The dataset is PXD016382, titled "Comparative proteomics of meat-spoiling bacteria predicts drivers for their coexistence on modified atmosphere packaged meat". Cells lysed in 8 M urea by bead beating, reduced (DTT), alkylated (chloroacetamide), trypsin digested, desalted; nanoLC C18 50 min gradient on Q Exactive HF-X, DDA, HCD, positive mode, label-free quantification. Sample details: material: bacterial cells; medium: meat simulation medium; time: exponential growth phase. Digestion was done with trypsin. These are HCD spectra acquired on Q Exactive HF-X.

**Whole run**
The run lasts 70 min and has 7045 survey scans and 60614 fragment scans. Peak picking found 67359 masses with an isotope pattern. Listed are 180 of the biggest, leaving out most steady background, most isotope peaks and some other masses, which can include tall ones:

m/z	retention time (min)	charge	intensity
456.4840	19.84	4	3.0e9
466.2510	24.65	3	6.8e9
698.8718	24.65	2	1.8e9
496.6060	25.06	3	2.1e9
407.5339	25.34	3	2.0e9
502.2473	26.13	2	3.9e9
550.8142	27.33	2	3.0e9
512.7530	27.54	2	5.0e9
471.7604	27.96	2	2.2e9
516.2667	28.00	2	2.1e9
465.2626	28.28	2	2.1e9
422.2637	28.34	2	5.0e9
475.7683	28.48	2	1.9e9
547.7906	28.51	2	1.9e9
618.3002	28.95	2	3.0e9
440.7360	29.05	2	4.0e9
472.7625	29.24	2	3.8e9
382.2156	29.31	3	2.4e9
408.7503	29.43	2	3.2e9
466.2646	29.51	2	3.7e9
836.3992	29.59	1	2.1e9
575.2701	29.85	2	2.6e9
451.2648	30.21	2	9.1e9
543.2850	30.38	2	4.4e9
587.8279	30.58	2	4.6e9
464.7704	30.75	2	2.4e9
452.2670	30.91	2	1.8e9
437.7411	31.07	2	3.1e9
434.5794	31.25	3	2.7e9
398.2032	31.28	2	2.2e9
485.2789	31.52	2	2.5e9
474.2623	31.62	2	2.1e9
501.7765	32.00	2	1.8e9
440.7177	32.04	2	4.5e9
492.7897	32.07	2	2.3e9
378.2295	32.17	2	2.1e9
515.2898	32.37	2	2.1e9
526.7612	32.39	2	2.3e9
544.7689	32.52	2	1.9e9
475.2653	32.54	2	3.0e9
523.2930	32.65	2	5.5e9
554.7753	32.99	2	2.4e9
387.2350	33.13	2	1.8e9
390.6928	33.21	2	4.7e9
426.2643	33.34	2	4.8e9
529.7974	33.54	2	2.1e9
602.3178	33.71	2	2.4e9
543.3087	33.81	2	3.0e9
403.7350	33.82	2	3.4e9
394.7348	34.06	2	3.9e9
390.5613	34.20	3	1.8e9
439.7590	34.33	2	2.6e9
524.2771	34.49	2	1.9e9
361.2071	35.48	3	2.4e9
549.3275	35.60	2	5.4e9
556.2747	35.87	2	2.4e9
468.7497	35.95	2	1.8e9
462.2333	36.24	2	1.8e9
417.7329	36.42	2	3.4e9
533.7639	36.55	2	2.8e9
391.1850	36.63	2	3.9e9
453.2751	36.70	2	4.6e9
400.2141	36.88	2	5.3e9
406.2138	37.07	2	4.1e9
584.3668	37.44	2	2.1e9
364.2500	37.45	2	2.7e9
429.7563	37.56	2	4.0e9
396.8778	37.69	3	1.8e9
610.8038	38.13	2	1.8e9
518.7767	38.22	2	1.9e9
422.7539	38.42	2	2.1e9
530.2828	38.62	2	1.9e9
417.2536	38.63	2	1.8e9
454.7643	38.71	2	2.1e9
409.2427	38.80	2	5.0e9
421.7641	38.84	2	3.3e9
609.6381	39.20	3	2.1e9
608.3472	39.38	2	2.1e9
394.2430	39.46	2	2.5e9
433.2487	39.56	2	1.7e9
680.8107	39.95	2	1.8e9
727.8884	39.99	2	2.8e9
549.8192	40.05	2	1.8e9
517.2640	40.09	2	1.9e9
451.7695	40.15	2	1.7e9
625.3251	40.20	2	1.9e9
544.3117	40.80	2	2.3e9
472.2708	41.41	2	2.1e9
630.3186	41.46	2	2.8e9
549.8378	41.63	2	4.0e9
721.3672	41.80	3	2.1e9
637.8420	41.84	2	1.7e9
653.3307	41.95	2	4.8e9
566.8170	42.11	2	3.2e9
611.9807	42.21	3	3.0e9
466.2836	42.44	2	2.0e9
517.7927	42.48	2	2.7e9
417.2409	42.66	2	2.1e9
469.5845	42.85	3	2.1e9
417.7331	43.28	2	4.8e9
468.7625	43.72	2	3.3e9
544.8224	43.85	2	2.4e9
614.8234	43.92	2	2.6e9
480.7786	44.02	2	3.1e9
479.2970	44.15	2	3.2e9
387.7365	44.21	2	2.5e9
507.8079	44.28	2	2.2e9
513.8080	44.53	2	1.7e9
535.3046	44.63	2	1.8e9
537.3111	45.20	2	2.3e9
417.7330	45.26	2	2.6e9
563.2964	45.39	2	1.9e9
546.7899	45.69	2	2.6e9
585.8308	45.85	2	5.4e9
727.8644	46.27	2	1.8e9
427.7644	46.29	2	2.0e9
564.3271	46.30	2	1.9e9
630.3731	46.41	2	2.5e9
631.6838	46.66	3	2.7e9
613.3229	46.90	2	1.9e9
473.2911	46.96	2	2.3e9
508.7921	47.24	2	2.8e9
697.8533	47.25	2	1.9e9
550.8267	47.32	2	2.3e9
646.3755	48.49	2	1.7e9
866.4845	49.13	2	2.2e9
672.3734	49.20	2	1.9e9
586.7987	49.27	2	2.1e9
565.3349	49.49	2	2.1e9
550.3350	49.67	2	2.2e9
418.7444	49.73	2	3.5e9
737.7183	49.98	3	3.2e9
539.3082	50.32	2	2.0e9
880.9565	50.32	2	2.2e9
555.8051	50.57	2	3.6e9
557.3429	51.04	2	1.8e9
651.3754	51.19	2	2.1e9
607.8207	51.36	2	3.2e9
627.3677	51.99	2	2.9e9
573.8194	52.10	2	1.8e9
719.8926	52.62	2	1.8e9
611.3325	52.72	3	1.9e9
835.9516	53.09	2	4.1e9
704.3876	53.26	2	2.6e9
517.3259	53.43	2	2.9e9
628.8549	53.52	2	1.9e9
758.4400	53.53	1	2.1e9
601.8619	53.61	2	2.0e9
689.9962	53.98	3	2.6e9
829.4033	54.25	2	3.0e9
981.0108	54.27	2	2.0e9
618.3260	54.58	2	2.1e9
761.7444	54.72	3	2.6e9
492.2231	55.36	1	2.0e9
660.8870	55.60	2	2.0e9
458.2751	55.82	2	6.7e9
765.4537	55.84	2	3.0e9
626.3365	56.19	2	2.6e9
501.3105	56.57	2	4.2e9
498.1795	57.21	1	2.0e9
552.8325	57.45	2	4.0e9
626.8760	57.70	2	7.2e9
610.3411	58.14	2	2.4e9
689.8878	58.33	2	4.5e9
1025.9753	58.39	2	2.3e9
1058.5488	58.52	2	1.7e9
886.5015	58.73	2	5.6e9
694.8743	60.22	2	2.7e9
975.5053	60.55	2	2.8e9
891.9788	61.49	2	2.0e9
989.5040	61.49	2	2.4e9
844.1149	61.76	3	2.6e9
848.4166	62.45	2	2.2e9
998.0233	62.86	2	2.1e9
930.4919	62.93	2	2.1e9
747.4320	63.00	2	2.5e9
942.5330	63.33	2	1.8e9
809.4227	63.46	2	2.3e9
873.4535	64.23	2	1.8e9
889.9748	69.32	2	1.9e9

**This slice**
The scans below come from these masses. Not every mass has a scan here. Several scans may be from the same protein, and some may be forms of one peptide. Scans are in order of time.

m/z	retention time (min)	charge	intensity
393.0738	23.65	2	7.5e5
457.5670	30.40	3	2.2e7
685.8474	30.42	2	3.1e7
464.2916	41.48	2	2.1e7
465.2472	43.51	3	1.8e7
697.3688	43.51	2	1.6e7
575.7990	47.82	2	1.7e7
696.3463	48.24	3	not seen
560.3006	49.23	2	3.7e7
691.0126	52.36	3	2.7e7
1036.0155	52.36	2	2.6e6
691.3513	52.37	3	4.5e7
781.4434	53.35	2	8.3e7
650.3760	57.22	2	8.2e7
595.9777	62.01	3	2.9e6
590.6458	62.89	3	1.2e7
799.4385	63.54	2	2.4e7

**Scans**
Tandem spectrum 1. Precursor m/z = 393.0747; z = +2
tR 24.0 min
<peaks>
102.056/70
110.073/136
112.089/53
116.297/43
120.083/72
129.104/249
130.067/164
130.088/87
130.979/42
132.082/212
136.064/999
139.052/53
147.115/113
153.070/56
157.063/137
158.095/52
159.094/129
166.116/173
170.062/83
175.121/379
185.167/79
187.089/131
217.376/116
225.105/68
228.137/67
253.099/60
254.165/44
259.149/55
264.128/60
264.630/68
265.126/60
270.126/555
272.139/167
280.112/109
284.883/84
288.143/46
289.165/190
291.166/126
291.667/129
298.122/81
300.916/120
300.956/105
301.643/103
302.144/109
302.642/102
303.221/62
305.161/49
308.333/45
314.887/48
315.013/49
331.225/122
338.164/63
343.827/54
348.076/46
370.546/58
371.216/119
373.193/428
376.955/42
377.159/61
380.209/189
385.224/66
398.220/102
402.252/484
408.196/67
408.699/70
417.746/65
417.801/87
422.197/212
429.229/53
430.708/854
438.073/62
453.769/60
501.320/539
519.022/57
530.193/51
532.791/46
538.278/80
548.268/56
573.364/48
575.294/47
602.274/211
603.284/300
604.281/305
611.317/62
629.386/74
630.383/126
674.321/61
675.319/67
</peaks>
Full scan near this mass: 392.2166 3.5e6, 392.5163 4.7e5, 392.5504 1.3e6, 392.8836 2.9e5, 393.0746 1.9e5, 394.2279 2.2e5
Peak assignments: no ion series assigned
Possible sequences: no peptide assigned

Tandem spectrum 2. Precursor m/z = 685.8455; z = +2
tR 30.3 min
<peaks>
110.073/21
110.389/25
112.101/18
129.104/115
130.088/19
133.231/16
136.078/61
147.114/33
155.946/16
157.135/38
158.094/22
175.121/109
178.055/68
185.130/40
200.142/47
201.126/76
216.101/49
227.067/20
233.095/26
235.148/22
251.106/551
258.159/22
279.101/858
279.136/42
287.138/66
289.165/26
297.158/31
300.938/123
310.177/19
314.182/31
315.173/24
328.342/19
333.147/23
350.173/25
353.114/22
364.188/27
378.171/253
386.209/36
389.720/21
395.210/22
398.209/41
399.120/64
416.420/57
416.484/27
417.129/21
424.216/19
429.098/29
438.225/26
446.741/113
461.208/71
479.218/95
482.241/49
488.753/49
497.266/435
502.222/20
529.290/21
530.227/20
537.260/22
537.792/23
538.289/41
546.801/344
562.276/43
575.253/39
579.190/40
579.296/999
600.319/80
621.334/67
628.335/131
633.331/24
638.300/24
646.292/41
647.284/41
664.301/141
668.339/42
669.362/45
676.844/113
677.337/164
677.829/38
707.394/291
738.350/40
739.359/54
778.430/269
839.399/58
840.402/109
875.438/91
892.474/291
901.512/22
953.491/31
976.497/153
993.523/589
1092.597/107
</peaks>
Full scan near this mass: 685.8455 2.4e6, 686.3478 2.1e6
Peak assignments: [(136.078, "immonium Y"), (158.094, "y1-NH3"), (175.121, "y1"), (200.142, "int AK"), (201.126, "int VT"), (216.101, "int TN"), (251.106, "a2"), (279.101, "b2"), (287.138, "int TNA"), (350.173, "a3"), (378.171, "b3"), (386.209, "int VTNA"), (389.720, "y7++"), (395.210, "y3"), (438.225, "y8-NH3++"), (446.741, "y8++"), (461.208, "b4-H2O"), (479.218, "b4"), (482.241, "y4"), (488.753, "y9-NH3++"), (497.266, "y9++"), (537.792, "y10-H2O++"), (538.289, "y10-NH3++"), (546.801, "y10++"), (575.253, "b5-H2O"), (579.296, "y5"), (628.335, "y11++"), (646.292, "b6-H2O"), (664.301, "b6"), (676.844, "prec-H2O++"), (677.337, "prec-NH3++"), (707.394, "y6"), (778.430, "y7"), (892.474, "y8"), (976.497, "y9-NH3"), (993.523, "y9"), (1092.597, "y10")]
Possible sequences: {"DYVTNAKPSGYR": "confident"}
From: GTP pyrophosphokinase (C122C_0386, A0ABP2B6M1)

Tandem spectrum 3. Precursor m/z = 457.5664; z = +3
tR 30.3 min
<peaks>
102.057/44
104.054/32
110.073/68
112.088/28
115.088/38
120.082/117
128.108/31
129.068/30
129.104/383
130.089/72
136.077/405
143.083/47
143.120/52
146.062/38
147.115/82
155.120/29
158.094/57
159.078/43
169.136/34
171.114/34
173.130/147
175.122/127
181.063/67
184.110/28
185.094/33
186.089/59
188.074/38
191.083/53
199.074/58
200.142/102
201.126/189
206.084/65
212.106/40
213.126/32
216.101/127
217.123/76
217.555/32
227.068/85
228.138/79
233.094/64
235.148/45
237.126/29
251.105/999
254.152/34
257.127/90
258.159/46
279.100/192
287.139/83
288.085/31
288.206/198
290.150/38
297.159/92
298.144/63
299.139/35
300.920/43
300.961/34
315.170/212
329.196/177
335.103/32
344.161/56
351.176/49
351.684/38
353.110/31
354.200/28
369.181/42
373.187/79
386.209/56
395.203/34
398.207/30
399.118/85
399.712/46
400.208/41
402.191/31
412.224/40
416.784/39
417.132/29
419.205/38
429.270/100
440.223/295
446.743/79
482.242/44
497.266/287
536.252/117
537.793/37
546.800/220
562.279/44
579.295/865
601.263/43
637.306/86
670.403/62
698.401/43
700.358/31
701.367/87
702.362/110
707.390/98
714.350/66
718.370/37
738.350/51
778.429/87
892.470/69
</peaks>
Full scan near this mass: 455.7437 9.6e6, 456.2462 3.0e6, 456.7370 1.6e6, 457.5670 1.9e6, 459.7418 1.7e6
The same neutral mass as scan 2, at another charge and at about the same time. Shared peaks include scan 2's y4, y5, y6, y7, y8, y8++, y9++ and y10++.
Peak assignments: [(112.088, "immonium R-NH3"), (136.077, "immonium Y"), (158.094, "y1-NH3"), (175.122, "y1"), (251.105, "a2"), (279.100, "b2"), (287.139, "int TNA"), (290.150, "y5++"), (297.159, "int VTN-H2O"), (315.170, "int VTN"), (354.200, "y6++"), (386.209, "int VTNA"), (395.203, "y3"), (446.743, "y8++"), (482.242, "y4"), (497.266, "y9++"), (537.793, "y10-H2O++"), (546.800, "y10++"), (579.295, "y5"), (707.390, "y6"), (778.429, "y7"), (892.470, "y8")]
Possible sequences: {"DYVTNAKPSGYR": "confident"}
From: GTP pyrophosphokinase (C122C_0386, A0ABP2B6M1)

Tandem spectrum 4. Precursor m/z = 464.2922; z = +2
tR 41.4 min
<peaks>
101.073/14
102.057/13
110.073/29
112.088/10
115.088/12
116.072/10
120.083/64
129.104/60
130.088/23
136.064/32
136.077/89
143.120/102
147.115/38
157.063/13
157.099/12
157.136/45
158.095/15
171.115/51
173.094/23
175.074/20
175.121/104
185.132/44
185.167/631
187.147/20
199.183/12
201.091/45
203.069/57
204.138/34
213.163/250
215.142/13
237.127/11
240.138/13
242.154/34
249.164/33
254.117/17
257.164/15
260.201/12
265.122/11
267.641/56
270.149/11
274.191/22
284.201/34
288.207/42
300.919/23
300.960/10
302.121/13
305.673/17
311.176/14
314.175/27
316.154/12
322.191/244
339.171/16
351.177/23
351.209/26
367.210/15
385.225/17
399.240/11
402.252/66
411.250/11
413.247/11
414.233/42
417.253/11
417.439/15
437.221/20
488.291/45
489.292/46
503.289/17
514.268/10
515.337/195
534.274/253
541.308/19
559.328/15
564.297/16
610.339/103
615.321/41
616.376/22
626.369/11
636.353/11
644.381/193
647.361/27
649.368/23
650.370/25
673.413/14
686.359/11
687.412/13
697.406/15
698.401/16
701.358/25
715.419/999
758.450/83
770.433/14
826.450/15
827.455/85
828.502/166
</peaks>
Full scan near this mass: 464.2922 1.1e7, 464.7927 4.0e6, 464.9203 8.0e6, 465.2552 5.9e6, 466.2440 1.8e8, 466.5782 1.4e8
Peak assignments: [(101.073, "immonium Q"), (102.057, "immonium E"), (112.088, "immonium R-NH3"), (157.136, "int LA-CO"), (158.095, "y1-NH3"), (173.094, "int AE-CO"), (175.121, "y1"), (185.132, "int LA"), (185.167, "a2"), (201.091, "int AE"), (213.163, "b2"), (242.154, "int IQ"), (257.164, "y2-NH3"), (274.191, "y2"), (284.201, "b3"), (314.175, "int LAE"), (385.225, "y3-NH3"), (402.252, "y3"), (413.247, "b4"), (515.337, "y4"), (626.369, "y5-H2O"), (644.381, "y5"), (697.406, "y6-H2O"), (715.419, "y6"), (828.502, "y7")]
Possible sequences: {"VLAEIQVR": "confident"}
From: GTP pyrophosphokinase (C122C_0386, A0ABP2B6M1)
Probably co-isolated: LERPNPATYFGK (3+, m/z 464.92): y1 147.115, y2 204.138, y3 351.209, b3 399.240, b5 610.339, y5 615.321, y6 686.359

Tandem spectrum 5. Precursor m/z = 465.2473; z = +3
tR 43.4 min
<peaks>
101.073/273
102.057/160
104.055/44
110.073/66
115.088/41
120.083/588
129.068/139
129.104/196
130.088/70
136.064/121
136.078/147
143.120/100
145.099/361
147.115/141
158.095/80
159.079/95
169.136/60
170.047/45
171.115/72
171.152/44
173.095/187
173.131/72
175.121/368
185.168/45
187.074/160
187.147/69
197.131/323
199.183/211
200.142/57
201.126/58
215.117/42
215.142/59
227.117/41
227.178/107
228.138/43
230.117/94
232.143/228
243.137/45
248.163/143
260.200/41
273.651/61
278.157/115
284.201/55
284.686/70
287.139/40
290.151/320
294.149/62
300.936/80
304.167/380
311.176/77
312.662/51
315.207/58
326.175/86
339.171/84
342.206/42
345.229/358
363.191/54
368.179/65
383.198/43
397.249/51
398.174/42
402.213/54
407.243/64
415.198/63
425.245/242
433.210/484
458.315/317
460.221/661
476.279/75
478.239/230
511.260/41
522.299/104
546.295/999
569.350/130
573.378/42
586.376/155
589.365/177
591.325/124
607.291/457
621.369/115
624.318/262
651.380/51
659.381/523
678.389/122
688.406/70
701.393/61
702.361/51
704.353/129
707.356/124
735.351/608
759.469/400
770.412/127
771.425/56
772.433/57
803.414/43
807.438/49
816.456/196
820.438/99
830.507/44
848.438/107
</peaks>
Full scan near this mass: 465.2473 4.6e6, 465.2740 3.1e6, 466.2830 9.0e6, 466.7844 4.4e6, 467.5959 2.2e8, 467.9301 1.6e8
Peak assignments: [(101.073, "immonium Q"), (102.057, "immonium E"), (120.083, "immonium F"), (158.095, "y1-NH3"), (175.121, "y1"), (227.117, "b2-NH3"), (273.651, "y4++"), (287.139, "y2-NH3"), (304.167, "y2"), (368.179, "b6++"), (415.198, "y3-H2O"), (433.210, "y3"), (460.221, "b4"), (546.295, "y4"), (607.291, "b5"), (659.381, "y5"), (707.356, "a6"), (735.351, "b6"), (770.412, "y6-NH3"), (820.438, "a7"), (848.438, "b7")]
Possible sequences: {"SRTDFQILEER": "confident"}
From: GTP pyrophosphokinase (C122C_0386, A0ABP2B6M1)

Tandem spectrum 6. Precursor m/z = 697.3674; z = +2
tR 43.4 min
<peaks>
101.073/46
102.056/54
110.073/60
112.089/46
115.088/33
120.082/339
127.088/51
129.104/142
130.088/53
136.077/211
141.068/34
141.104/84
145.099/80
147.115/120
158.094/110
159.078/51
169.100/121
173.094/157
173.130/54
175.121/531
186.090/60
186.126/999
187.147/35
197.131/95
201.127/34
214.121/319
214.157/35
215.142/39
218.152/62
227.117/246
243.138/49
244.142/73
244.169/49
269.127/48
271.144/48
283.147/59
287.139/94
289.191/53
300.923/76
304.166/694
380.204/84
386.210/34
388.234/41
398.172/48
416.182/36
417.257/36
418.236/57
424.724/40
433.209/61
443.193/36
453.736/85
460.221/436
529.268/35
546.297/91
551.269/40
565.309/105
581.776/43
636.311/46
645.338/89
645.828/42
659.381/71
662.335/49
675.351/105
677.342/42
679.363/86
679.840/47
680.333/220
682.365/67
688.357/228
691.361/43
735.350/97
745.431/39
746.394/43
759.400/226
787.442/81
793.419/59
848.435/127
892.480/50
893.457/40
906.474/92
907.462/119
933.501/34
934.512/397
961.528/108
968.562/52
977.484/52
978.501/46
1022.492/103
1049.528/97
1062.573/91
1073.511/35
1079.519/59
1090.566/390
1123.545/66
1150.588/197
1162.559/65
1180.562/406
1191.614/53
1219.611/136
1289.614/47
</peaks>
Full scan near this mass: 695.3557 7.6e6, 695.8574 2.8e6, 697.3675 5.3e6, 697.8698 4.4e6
The same neutral mass as scan 5, at another charge and at about the same time. Recurring here: scan 5's b4, b6, b7, y1, y2, y3, y4 and y5.
Peak assignments: [(101.073, "immonium Q"), (102.056, "immonium E"), (112.089, "immonium R-NH3"), (120.082, "immonium F"), (158.094, "y1-NH3"), (175.121, "y1"), (215.142, "int LE-CO"), (227.117, "b2-NH3"), (243.138, "int LE"), (244.142, "b2"), (287.139, "y2-NH3"), (304.166, "y2"), (416.182, "y3-NH3"), (424.724, "b7++"), (433.209, "y3"), (443.193, "b4-NH3"), (460.221, "b4"), (529.268, "y4-NH3"), (546.297, "y4"), (645.338, "y10-NH3++"), (659.381, "y5"), (688.357, "prec-H2O++"), (735.350, "b6"), (787.442, "y6"), (848.435, "b7"), (934.512, "y7"), (961.528, "b8"), (1062.573, "a9"), (1090.566, "b9"), (1150.588, "y9"), (1191.614, "a10"), (1219.611, "b10")]
Possible sequences: {"SRTDFQILEER": "confident"}
From: GTP pyrophosphokinase (C122C_0386, A0ABP2B6M1)
Probably co-isolated: NVGTDNIDFEAAK (2+, m/z 697.34): y1 147.115, b2 214.121, y2 218.152, b3 271.144, y3 289.191, y4 418.236, y5 565.309, y6 680.333, y7 793.419, y8 907.462, y9 1022.492, y10 1123.545, y11 1180.562

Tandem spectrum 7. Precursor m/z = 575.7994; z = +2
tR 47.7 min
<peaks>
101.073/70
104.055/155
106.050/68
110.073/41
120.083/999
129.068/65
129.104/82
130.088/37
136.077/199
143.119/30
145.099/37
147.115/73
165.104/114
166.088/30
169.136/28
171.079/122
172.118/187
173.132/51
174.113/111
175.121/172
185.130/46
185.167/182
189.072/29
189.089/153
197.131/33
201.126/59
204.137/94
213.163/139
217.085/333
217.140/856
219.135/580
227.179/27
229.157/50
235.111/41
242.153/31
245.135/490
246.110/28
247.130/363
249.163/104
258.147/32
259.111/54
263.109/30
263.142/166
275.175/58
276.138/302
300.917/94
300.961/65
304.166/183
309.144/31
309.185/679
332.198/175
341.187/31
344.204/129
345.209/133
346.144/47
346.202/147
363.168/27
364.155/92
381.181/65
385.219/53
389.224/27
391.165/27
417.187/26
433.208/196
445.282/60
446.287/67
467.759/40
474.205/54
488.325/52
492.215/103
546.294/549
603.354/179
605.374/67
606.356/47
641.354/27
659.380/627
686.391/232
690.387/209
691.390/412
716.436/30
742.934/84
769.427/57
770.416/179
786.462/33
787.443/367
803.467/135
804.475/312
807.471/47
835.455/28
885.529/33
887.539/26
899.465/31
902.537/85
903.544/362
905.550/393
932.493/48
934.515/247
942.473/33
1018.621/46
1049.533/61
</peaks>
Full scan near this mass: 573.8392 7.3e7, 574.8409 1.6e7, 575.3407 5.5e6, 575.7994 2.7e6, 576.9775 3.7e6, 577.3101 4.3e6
Relative to scan 5, the neutral mass is about 243.14 Da lighter. Recurring here: that scan's y1, y2, y3, y4 and y5. Moved by the same mass: that scan's b4 to 217.085 (b2 here), b5 to 364.155 (b3 here), b6 to 492.215 (b4 here).
Peak assignments: [(101.073, "immonium Q"), (120.083, "immonium F"), (175.121, "y1"), (189.089, "a2"), (217.085, "b2"), (304.166, "y2"), (346.144, "b3-H2O"), (364.155, "b3"), (385.219, "y6-H2O++"), (389.224, "int FQI"), (391.165, "int DFQ"), (433.208, "y3"), (467.759, "y7++"), (474.205, "b4-H2O"), (492.215, "b4"), (546.294, "y4"), (659.380, "y5"), (769.427, "y6-H2O"), (770.416, "y6-NH3"), (787.443, "y6"), (934.515, "y7"), (1049.533, "y8")]
Possible sequences: {"TDFQILEER": "confident"}
From: GTP pyrophosphokinase (C122C_0386, A0ABP2B6M1)

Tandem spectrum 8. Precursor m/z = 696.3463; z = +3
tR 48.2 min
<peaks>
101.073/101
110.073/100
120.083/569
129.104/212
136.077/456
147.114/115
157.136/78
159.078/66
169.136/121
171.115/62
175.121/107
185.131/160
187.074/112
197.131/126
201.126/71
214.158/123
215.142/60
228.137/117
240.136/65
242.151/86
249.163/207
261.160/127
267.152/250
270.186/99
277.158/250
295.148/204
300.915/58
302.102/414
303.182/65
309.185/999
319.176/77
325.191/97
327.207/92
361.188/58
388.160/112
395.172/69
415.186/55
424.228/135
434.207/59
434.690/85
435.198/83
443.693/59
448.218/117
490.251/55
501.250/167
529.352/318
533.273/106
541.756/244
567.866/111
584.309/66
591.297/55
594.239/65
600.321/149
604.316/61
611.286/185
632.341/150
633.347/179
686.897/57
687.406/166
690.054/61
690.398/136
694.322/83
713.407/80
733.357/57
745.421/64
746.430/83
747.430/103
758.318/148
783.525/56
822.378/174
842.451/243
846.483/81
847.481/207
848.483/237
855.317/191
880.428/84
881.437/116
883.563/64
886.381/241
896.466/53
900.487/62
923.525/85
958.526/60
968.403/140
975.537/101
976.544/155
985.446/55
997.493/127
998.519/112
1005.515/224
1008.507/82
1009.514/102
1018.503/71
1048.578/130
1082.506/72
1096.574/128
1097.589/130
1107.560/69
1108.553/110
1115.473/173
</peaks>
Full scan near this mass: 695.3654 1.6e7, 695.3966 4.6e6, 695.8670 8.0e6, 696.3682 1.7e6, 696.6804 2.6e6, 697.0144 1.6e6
Peak assignments: [(101.073, "immonium Q"), (110.073, "immonium H"), (136.077, "immonium Y"), (175.121, "y1"), (325.191, "int PVQ"), (361.188, "y3"), (388.160, "b3"), (434.690, "y7-H2O++"), (443.693, "y7++"), (448.218, "y4"), (501.250, "b4"), (541.756, "y9++"), (600.321, "b5"), (611.286, "y5"), (694.322, "y6-CH4SO"), (713.407, "b6"), (758.318, "y6"), (822.378, "y7-CH4SO"), (842.451, "b7"), (886.381, "y7"), (985.446, "y8"), (1005.515, "b8"), (1018.503, "y9-CH4SO"), (1082.506, "y9")]
Possible sequences: {"SYHIVIEYPVQM[+15.9949]YSGER": "confident"}
From: GTP pyrophosphokinase (C122C_0386, A0ABP2B6M1)

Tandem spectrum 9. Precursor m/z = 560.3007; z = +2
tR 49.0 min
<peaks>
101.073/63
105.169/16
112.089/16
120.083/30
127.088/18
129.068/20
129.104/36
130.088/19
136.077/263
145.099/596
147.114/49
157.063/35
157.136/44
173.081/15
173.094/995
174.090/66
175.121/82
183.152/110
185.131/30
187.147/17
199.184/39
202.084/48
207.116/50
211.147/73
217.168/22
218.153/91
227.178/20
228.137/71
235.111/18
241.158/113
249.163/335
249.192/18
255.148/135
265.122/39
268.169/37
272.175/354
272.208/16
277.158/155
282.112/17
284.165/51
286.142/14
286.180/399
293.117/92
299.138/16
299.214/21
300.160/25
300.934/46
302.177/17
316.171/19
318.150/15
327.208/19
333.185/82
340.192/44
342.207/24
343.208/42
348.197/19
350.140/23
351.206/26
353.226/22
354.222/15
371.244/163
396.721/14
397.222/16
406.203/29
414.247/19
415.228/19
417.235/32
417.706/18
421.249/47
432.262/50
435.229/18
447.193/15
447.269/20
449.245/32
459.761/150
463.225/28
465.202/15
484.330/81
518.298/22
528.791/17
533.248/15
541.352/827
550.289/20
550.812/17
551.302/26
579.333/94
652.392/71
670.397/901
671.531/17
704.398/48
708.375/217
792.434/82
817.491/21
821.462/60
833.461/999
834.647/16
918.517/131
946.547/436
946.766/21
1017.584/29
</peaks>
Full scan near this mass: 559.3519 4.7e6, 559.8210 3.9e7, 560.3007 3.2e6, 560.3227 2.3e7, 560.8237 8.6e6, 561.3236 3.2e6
Peak assignments: [(112.089, "immonium R-NH3"), (120.083, "immonium F"), (174.090, "a2"), (175.121, "y1"), (202.084, "b2"), (282.112, "b3-NH3"), (299.138, "b3"), (414.247, "y4-H2O"), (432.262, "y4"), (459.761, "y8++"), (579.333, "y5"), (708.375, "y6"), (821.462, "y7"), (918.517, "y8")]
Possible sequences: {"NSPIEFVTGR": "fairly confident"}
From: GTP pyrophosphokinase (C122C_0386, A0ABP2B6M1)

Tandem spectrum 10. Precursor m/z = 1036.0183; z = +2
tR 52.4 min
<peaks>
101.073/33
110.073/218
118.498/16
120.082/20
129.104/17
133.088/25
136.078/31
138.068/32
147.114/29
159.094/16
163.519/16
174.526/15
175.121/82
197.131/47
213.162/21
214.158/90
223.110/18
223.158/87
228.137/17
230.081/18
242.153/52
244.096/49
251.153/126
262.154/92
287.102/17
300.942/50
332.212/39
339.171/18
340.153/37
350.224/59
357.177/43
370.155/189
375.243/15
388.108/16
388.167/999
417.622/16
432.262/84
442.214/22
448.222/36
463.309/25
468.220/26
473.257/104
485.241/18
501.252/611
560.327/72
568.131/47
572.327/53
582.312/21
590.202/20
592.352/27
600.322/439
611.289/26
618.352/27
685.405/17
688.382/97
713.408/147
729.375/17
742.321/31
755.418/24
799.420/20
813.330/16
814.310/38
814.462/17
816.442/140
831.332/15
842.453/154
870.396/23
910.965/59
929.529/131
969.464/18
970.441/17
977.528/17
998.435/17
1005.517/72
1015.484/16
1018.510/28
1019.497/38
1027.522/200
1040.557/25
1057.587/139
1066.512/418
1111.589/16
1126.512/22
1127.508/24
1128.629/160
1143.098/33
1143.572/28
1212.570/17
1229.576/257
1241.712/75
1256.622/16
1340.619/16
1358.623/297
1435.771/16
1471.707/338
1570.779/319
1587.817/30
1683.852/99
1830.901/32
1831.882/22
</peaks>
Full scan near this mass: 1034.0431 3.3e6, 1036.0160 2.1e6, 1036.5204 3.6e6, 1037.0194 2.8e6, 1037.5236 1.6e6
Compared with scan 8, the neutral mass is about 16.00 Da lighter. Recurring here: scan 8's b4, b5, b6, b7, b8, y1, y4 and y5. Shifted by that mass: scan 8's y6 to 742.321, y7 to 870.396, y8 to 969.464, y9 to 1066.512.
Peak assignments: [(101.073, "immonium Q"), (110.073, "immonium H"), (136.078, "immonium Y"), (175.121, "y1"), (197.131, "int PV"), (213.162, "int IV"), (223.110, "a2"), (223.158, "int HI-CO"), (228.137, "int VQ"), (251.153, "int HI"), (350.224, "int HIV"), (370.155, "b3-H2O"), (388.167, "b3"), (448.222, "y4"), (463.309, "int HIVI"), (473.257, "a4"), (501.252, "b4"), (572.327, "a5"), (582.312, "b5-H2O"), (600.322, "b5"), (611.289, "y5"), (713.408, "b6"), (742.321, "y6"), (814.462, "a7"), (842.453, "b7"), (870.396, "y7"), (910.965, "y15++"), (969.464, "y8"), (977.528, "a8"), (1005.517, "b8"), (1066.512, "y9"), (1229.576, "y10"), (1340.619, "y11-H2O"), (1358.623, "y11"), (1471.707, "y12"), (1570.779, "y13"), (1683.852, "y14")]
Possible sequences: {"SYHIVIEYPVQMYSGER": "confident"}
From: GTP pyrophosphokinase (C122C_0386, A0ABP2B6M1)

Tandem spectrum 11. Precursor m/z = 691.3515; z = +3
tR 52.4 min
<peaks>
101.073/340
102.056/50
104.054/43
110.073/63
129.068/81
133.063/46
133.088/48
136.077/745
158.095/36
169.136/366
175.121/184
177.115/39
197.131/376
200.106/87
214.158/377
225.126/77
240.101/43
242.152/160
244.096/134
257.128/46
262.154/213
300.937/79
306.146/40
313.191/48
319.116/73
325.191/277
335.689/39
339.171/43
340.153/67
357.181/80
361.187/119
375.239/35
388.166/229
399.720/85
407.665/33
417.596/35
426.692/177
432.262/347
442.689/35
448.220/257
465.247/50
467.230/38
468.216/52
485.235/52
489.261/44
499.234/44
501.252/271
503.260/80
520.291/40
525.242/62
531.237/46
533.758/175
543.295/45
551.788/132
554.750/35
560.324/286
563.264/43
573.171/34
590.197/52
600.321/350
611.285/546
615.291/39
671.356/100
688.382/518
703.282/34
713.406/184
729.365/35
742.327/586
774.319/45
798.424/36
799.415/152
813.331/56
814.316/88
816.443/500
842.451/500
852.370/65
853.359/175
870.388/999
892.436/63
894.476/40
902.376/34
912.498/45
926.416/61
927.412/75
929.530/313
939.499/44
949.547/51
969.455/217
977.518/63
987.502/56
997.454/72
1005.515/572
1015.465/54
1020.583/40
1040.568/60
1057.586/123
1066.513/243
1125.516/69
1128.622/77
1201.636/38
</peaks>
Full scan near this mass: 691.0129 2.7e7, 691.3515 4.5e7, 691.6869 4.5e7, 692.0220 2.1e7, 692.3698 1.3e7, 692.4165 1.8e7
Peak assignments: [(101.073, "immonium Q"), (102.056, "immonium E"), (104.054, "immonium M"), (110.073, "immonium H"), (136.077, "immonium Y"), (158.095, "y1-NH3"), (169.136, "int PV-CO"), (175.121, "y1"), (197.131, "int PV"), (306.146, "y5++"), (325.191, "int PVQ"), (361.187, "y3"), (388.166, "b3"), (426.692, "y7-H2O++"), (448.220, "y4"), (485.235, "y8++"), (501.252, "b4"), (503.260, "b8++"), (525.242, "y9-NH3++"), (533.758, "y9++"), (551.788, "b9++"), (600.321, "b5"), (611.285, "y5"), (615.291, "y10++"), (713.406, "b6"), (742.327, "y6"), (842.451, "b7"), (852.370, "y7-H2O"), (853.359, "y7-NH3"), (870.388, "y7"), (969.455, "y8"), (977.518, "a8"), (987.502, "b8-H2O"), (1005.515, "b8"), (1066.513, "y9"), (1201.636, "b10")]
Possible sequences: {"SYHIVIEYPVQMYSGER as its M+1 isotope": "confident"}
From: GTP pyrophosphokinase (C122C_0386, A0ABP2B6M1)

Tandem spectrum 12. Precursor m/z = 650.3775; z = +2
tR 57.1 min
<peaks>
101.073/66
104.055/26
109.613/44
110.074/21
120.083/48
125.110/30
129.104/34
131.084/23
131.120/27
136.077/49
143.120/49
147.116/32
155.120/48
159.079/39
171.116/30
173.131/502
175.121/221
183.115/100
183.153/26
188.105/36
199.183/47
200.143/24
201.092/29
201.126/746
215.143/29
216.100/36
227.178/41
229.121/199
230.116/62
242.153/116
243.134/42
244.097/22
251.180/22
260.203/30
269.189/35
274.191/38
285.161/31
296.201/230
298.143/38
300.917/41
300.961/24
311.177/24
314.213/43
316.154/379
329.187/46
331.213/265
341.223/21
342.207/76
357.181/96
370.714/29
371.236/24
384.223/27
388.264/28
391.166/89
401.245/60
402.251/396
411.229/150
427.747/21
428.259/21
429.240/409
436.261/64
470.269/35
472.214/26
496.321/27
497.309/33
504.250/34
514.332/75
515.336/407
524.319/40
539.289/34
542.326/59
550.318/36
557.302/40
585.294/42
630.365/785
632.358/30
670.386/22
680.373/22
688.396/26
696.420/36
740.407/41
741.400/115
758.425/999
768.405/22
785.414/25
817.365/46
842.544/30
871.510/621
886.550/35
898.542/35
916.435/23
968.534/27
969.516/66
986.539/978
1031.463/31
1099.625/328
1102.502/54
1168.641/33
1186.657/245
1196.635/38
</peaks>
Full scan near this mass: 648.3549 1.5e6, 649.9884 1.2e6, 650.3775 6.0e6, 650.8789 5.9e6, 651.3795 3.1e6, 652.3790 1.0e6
Peak assignments: [(101.073, "immonium Q"), (173.131, "a2"), (175.121, "y1"), (183.115, "b2-H2O"), (201.126, "b2"), (216.100, "int QD-CO"), (229.121, "int LD"), (242.153, "int LQ"), (244.097, "int QD"), (274.191, "y2"), (296.201, "b3-H2O"), (298.143, "int SLD-H2O"), (314.213, "b3"), (316.154, "int SLD"), (331.213, "y3"), (341.223, "int IAGV"), (342.207, "int LDL"), (357.181, "int DLQ"), (370.714, "y7-H2O++"), (401.245, "a4"), (402.251, "y4"), (411.229, "b4-H2O"), (427.747, "y8-NH3++"), (429.240, "b4"), (436.261, "y8++"), (470.269, "int LDLQ"), (514.332, "a5"), (515.336, "y5"), (524.319, "b5-H2O"), (542.326, "b5"), (550.318, "y10++"), (630.365, "y6"), (670.386, "b6"), (741.400, "y7-NH3"), (758.425, "y7"), (785.414, "b7"), (871.510, "y8"), (968.534, "y9-H2O"), (969.516, "y9-NH3"), (986.539, "y9"), (1099.625, "y10"), (1168.641, "y11-H2O"), (1186.657, "y11")]
Possible sequences: {"LSLDLQDIAGVR": "confident"}
From: GTP pyrophosphokinase (C122C_0386, A0ABP2B6M1)

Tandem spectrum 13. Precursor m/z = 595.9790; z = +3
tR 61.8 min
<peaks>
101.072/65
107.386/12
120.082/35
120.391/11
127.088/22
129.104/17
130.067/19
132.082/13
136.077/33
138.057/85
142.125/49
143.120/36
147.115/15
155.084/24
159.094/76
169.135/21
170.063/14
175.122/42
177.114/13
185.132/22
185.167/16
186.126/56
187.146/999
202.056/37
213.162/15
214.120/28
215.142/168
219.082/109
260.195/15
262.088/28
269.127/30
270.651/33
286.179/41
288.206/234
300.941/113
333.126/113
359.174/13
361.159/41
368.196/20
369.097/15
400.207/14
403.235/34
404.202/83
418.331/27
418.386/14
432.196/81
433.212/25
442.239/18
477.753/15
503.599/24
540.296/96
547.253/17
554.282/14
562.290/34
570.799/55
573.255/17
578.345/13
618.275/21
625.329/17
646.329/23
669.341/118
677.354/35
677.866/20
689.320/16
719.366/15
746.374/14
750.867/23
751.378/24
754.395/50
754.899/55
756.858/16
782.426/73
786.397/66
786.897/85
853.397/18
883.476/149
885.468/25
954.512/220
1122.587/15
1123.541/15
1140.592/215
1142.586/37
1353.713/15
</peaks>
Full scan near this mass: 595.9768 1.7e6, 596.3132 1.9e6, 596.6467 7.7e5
Peak assignments: [(159.094, "immonium W"), (175.122, "y1"), (185.132, "int IA"), (186.126, "int NV-CO"), (187.146, "a2"), (214.120, "int NV"), (215.142, "b2"), (219.082, "int AM[+15.9949]"), (262.088, "int M[+15.9949]N"), (270.651, "y4++"), (286.179, "b3"), (288.206, "y2"), (333.126, "int AM[+15.9949]N"), (359.174, "int WAT"), (361.159, "int M[+15.9949]NV"), (403.235, "y3"), (432.196, "int AM[+15.9949]NV"), (433.212, "b4"), (442.239, "y7++"), (477.753, "y8++"), (540.296, "y4"), (547.253, "b5"), (562.290, "y9-NH3++"), (570.799, "y9++"), (646.329, "b6"), (669.341, "y5"), (677.354, "y11++"), (750.867, "y12++"), (754.395, "y13-CH4SO++"), (754.899, "y13-CH4SO++ iso1"), (782.426, "y6"), (786.397, "y13++"), (786.897, "y13++ iso1"), (883.476, "y7"), (954.512, "y8"), (1122.587, "y9-H2O"), (1140.592, "y9"), (1353.713, "y11")]
Possible sequences: {"TIAM[+15.9949]NVWATIEHDLR": "confident"}
From: GTP pyrophosphokinase (C122C_0386, A0ABP2B6M1)

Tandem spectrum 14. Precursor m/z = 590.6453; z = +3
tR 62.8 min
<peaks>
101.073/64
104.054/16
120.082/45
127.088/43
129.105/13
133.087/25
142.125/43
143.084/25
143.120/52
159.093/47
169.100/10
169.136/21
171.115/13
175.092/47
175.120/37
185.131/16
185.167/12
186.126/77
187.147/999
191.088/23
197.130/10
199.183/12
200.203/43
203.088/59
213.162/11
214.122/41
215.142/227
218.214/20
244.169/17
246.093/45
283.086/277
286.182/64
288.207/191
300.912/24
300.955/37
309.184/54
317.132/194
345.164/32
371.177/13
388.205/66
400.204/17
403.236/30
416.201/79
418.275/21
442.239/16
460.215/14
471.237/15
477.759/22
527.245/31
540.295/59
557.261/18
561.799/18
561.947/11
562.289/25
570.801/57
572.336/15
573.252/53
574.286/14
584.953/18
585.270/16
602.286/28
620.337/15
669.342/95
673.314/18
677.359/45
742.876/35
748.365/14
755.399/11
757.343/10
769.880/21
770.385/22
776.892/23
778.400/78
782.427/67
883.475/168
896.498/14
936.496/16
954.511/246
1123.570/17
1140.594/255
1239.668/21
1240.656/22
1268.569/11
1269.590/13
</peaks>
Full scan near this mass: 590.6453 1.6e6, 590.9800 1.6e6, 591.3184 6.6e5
Against scan 13, the neutral mass is about 16.00 Da lighter. Shared peaks include scan 13's y6, y7, y7++, y8, y8++, y9, y9++ and y11++. Shifted by that mass, divided by the ion's charge: scan 13's y12++ to 742.876, y13++ to 778.400.
Peak assignments: [(104.054, "immonium M"), (159.093, "immonium W"), (175.092, "int AM-CO"), (175.120, "y1"), (185.131, "int IA"), (186.126, "int NV-CO"), (187.147, "a2"), (197.130, "b2-H2O"), (203.088, "int AM"), (214.122, "int NV"), (215.142, "b2"), (246.093, "int MN"), (286.182, "b3"), (288.207, "y2"), (317.132, "int AMN"), (345.164, "int MNV"), (400.204, "int NVW"), (403.236, "y3"), (416.201, "int AMNV"), (442.239, "y7++"), (477.759, "y8++"), (540.295, "y4"), (561.799, "y9-H2O++"), (562.289, "y9-NH3++"), (570.801, "y9++"), (620.337, "y10++"), (669.342, "y5"), (677.359, "y11++"), (742.876, "y12++"), (769.880, "y13-NH3++"), (770.385, "y13-NH3++ iso1"), (778.400, "y13++"), (782.427, "y6"), (883.475, "y7"), (936.496, "y8-H2O"), (954.511, "y8"), (1123.570, "y9-NH3"), (1140.594, "y9"), (1239.668, "y10")]
Possible sequences: {"TIAMNVWATIEHDLR": "confident"}
From: GTP pyrophosphokinase (C122C_0386, A0ABP2B6M1)

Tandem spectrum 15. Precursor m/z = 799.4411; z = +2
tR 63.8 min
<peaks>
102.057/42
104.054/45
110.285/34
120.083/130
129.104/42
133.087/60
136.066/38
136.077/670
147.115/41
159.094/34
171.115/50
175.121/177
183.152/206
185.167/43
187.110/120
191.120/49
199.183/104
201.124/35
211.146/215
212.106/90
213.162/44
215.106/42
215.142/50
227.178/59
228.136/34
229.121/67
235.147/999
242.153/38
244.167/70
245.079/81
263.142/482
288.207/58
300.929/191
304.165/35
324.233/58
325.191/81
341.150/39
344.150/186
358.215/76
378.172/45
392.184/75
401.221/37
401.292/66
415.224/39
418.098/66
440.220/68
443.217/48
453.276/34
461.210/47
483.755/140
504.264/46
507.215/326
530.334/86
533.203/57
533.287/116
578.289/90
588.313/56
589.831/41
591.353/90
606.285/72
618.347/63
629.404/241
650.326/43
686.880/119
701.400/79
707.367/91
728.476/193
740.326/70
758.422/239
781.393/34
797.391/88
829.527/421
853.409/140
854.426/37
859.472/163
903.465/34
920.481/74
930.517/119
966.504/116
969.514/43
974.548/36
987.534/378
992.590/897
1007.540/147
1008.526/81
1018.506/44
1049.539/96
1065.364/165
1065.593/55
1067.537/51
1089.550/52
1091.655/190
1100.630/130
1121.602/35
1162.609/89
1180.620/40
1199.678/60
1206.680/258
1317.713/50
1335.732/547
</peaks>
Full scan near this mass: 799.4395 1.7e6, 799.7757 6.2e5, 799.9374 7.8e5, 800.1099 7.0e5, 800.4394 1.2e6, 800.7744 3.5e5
Peak assignments: [(102.057, "immonium E"), (136.077, "immonium Y"), (175.121, "y1"), (187.110, "int DV-CO"), (199.183, "int LL-CO"), (201.124, "int TV"), (215.106, "int DV"), (227.178, "int LL"), (229.121, "int VE"), (235.147, "a2"), (245.079, "int ED"), (263.142, "b2"), (288.207, "y2"), (344.150, "int VED"), (378.172, "int DVY"), (392.184, "b3"), (401.292, "y3"), (443.217, "int VEDV"), (507.215, "b4"), (530.334, "y4"), (578.289, "a5"), (606.285, "b5"), (629.404, "y5"), (728.476, "y6"), (829.527, "y7"), (992.590, "y8"), (1091.655, "y9"), (1206.680, "y10"), (1317.713, "y11-H2O"), (1335.732, "y11")]
Possible sequences: {"YVEDVYTVVELLR": "confident"}
From: GTP pyrophosphokinase (C122C_0386, A0ABP2B6M1)

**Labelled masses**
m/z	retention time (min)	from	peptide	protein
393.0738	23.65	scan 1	unknown	-
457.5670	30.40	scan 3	DYVTNAKPSGYR	GTP pyrophosphokinase (A0ABP2B6M1)
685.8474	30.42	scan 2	DYVTNAKPSGYR	GTP pyrophosphokinase (A0ABP2B6M1)
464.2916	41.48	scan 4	VLAEIQVR	GTP pyrophosphokinase (A0ABP2B6M1)
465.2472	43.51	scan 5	SRTDFQILEER	GTP pyrophosphokinase (A0ABP2B6M1)
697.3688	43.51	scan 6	SRTDFQILEER	GTP pyrophosphokinase (A0ABP2B6M1)
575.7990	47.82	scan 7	TDFQILEER	GTP pyrophosphokinase (A0ABP2B6M1)
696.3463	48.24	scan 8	SYHIVIEYPVQM[+15.9949]YSGER	GTP pyrophosphokinase (A0ABP2B6M1)
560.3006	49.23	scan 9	NSPIEFVTGR	GTP pyrophosphokinase (A0ABP2B6M1)
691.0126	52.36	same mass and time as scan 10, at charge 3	SYHIVIEYPVQMYSGER	GTP pyrophosphokinase (A0ABP2B6M1)
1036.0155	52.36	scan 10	SYHIVIEYPVQMYSGER	GTP pyrophosphokinase (A0ABP2B6M1)
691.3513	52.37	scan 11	SYHIVIEYPVQMYSGER as its M+1 isotope	GTP pyrophosphokinase (A0ABP2B6M1)
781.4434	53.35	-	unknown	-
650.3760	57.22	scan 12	LSLDLQDIAGVR	GTP pyrophosphokinase (A0ABP2B6M1)
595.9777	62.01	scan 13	TIAM[+15.9949]NVWATIEHDLR	GTP pyrophosphokinase (A0ABP2B6M1)
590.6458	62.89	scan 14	TIAMNVWATIEHDLR	GTP pyrophosphokinase (A0ABP2B6M1)
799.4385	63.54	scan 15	YVEDVYTVVELLR	GTP pyrophosphokinase (A0ABP2B6M1)

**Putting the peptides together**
- Scans 2, 3, 4, 5, 6, 7, 8, 9, 10, 11, 12, 13, 14 and 15: 9 peptides of GTP pyrophosphokinase (C122C_0386, A0ABP2B6M1). These scans cover residues 34-43, 64-75, 80-132 and 134-156 of its 192 residues.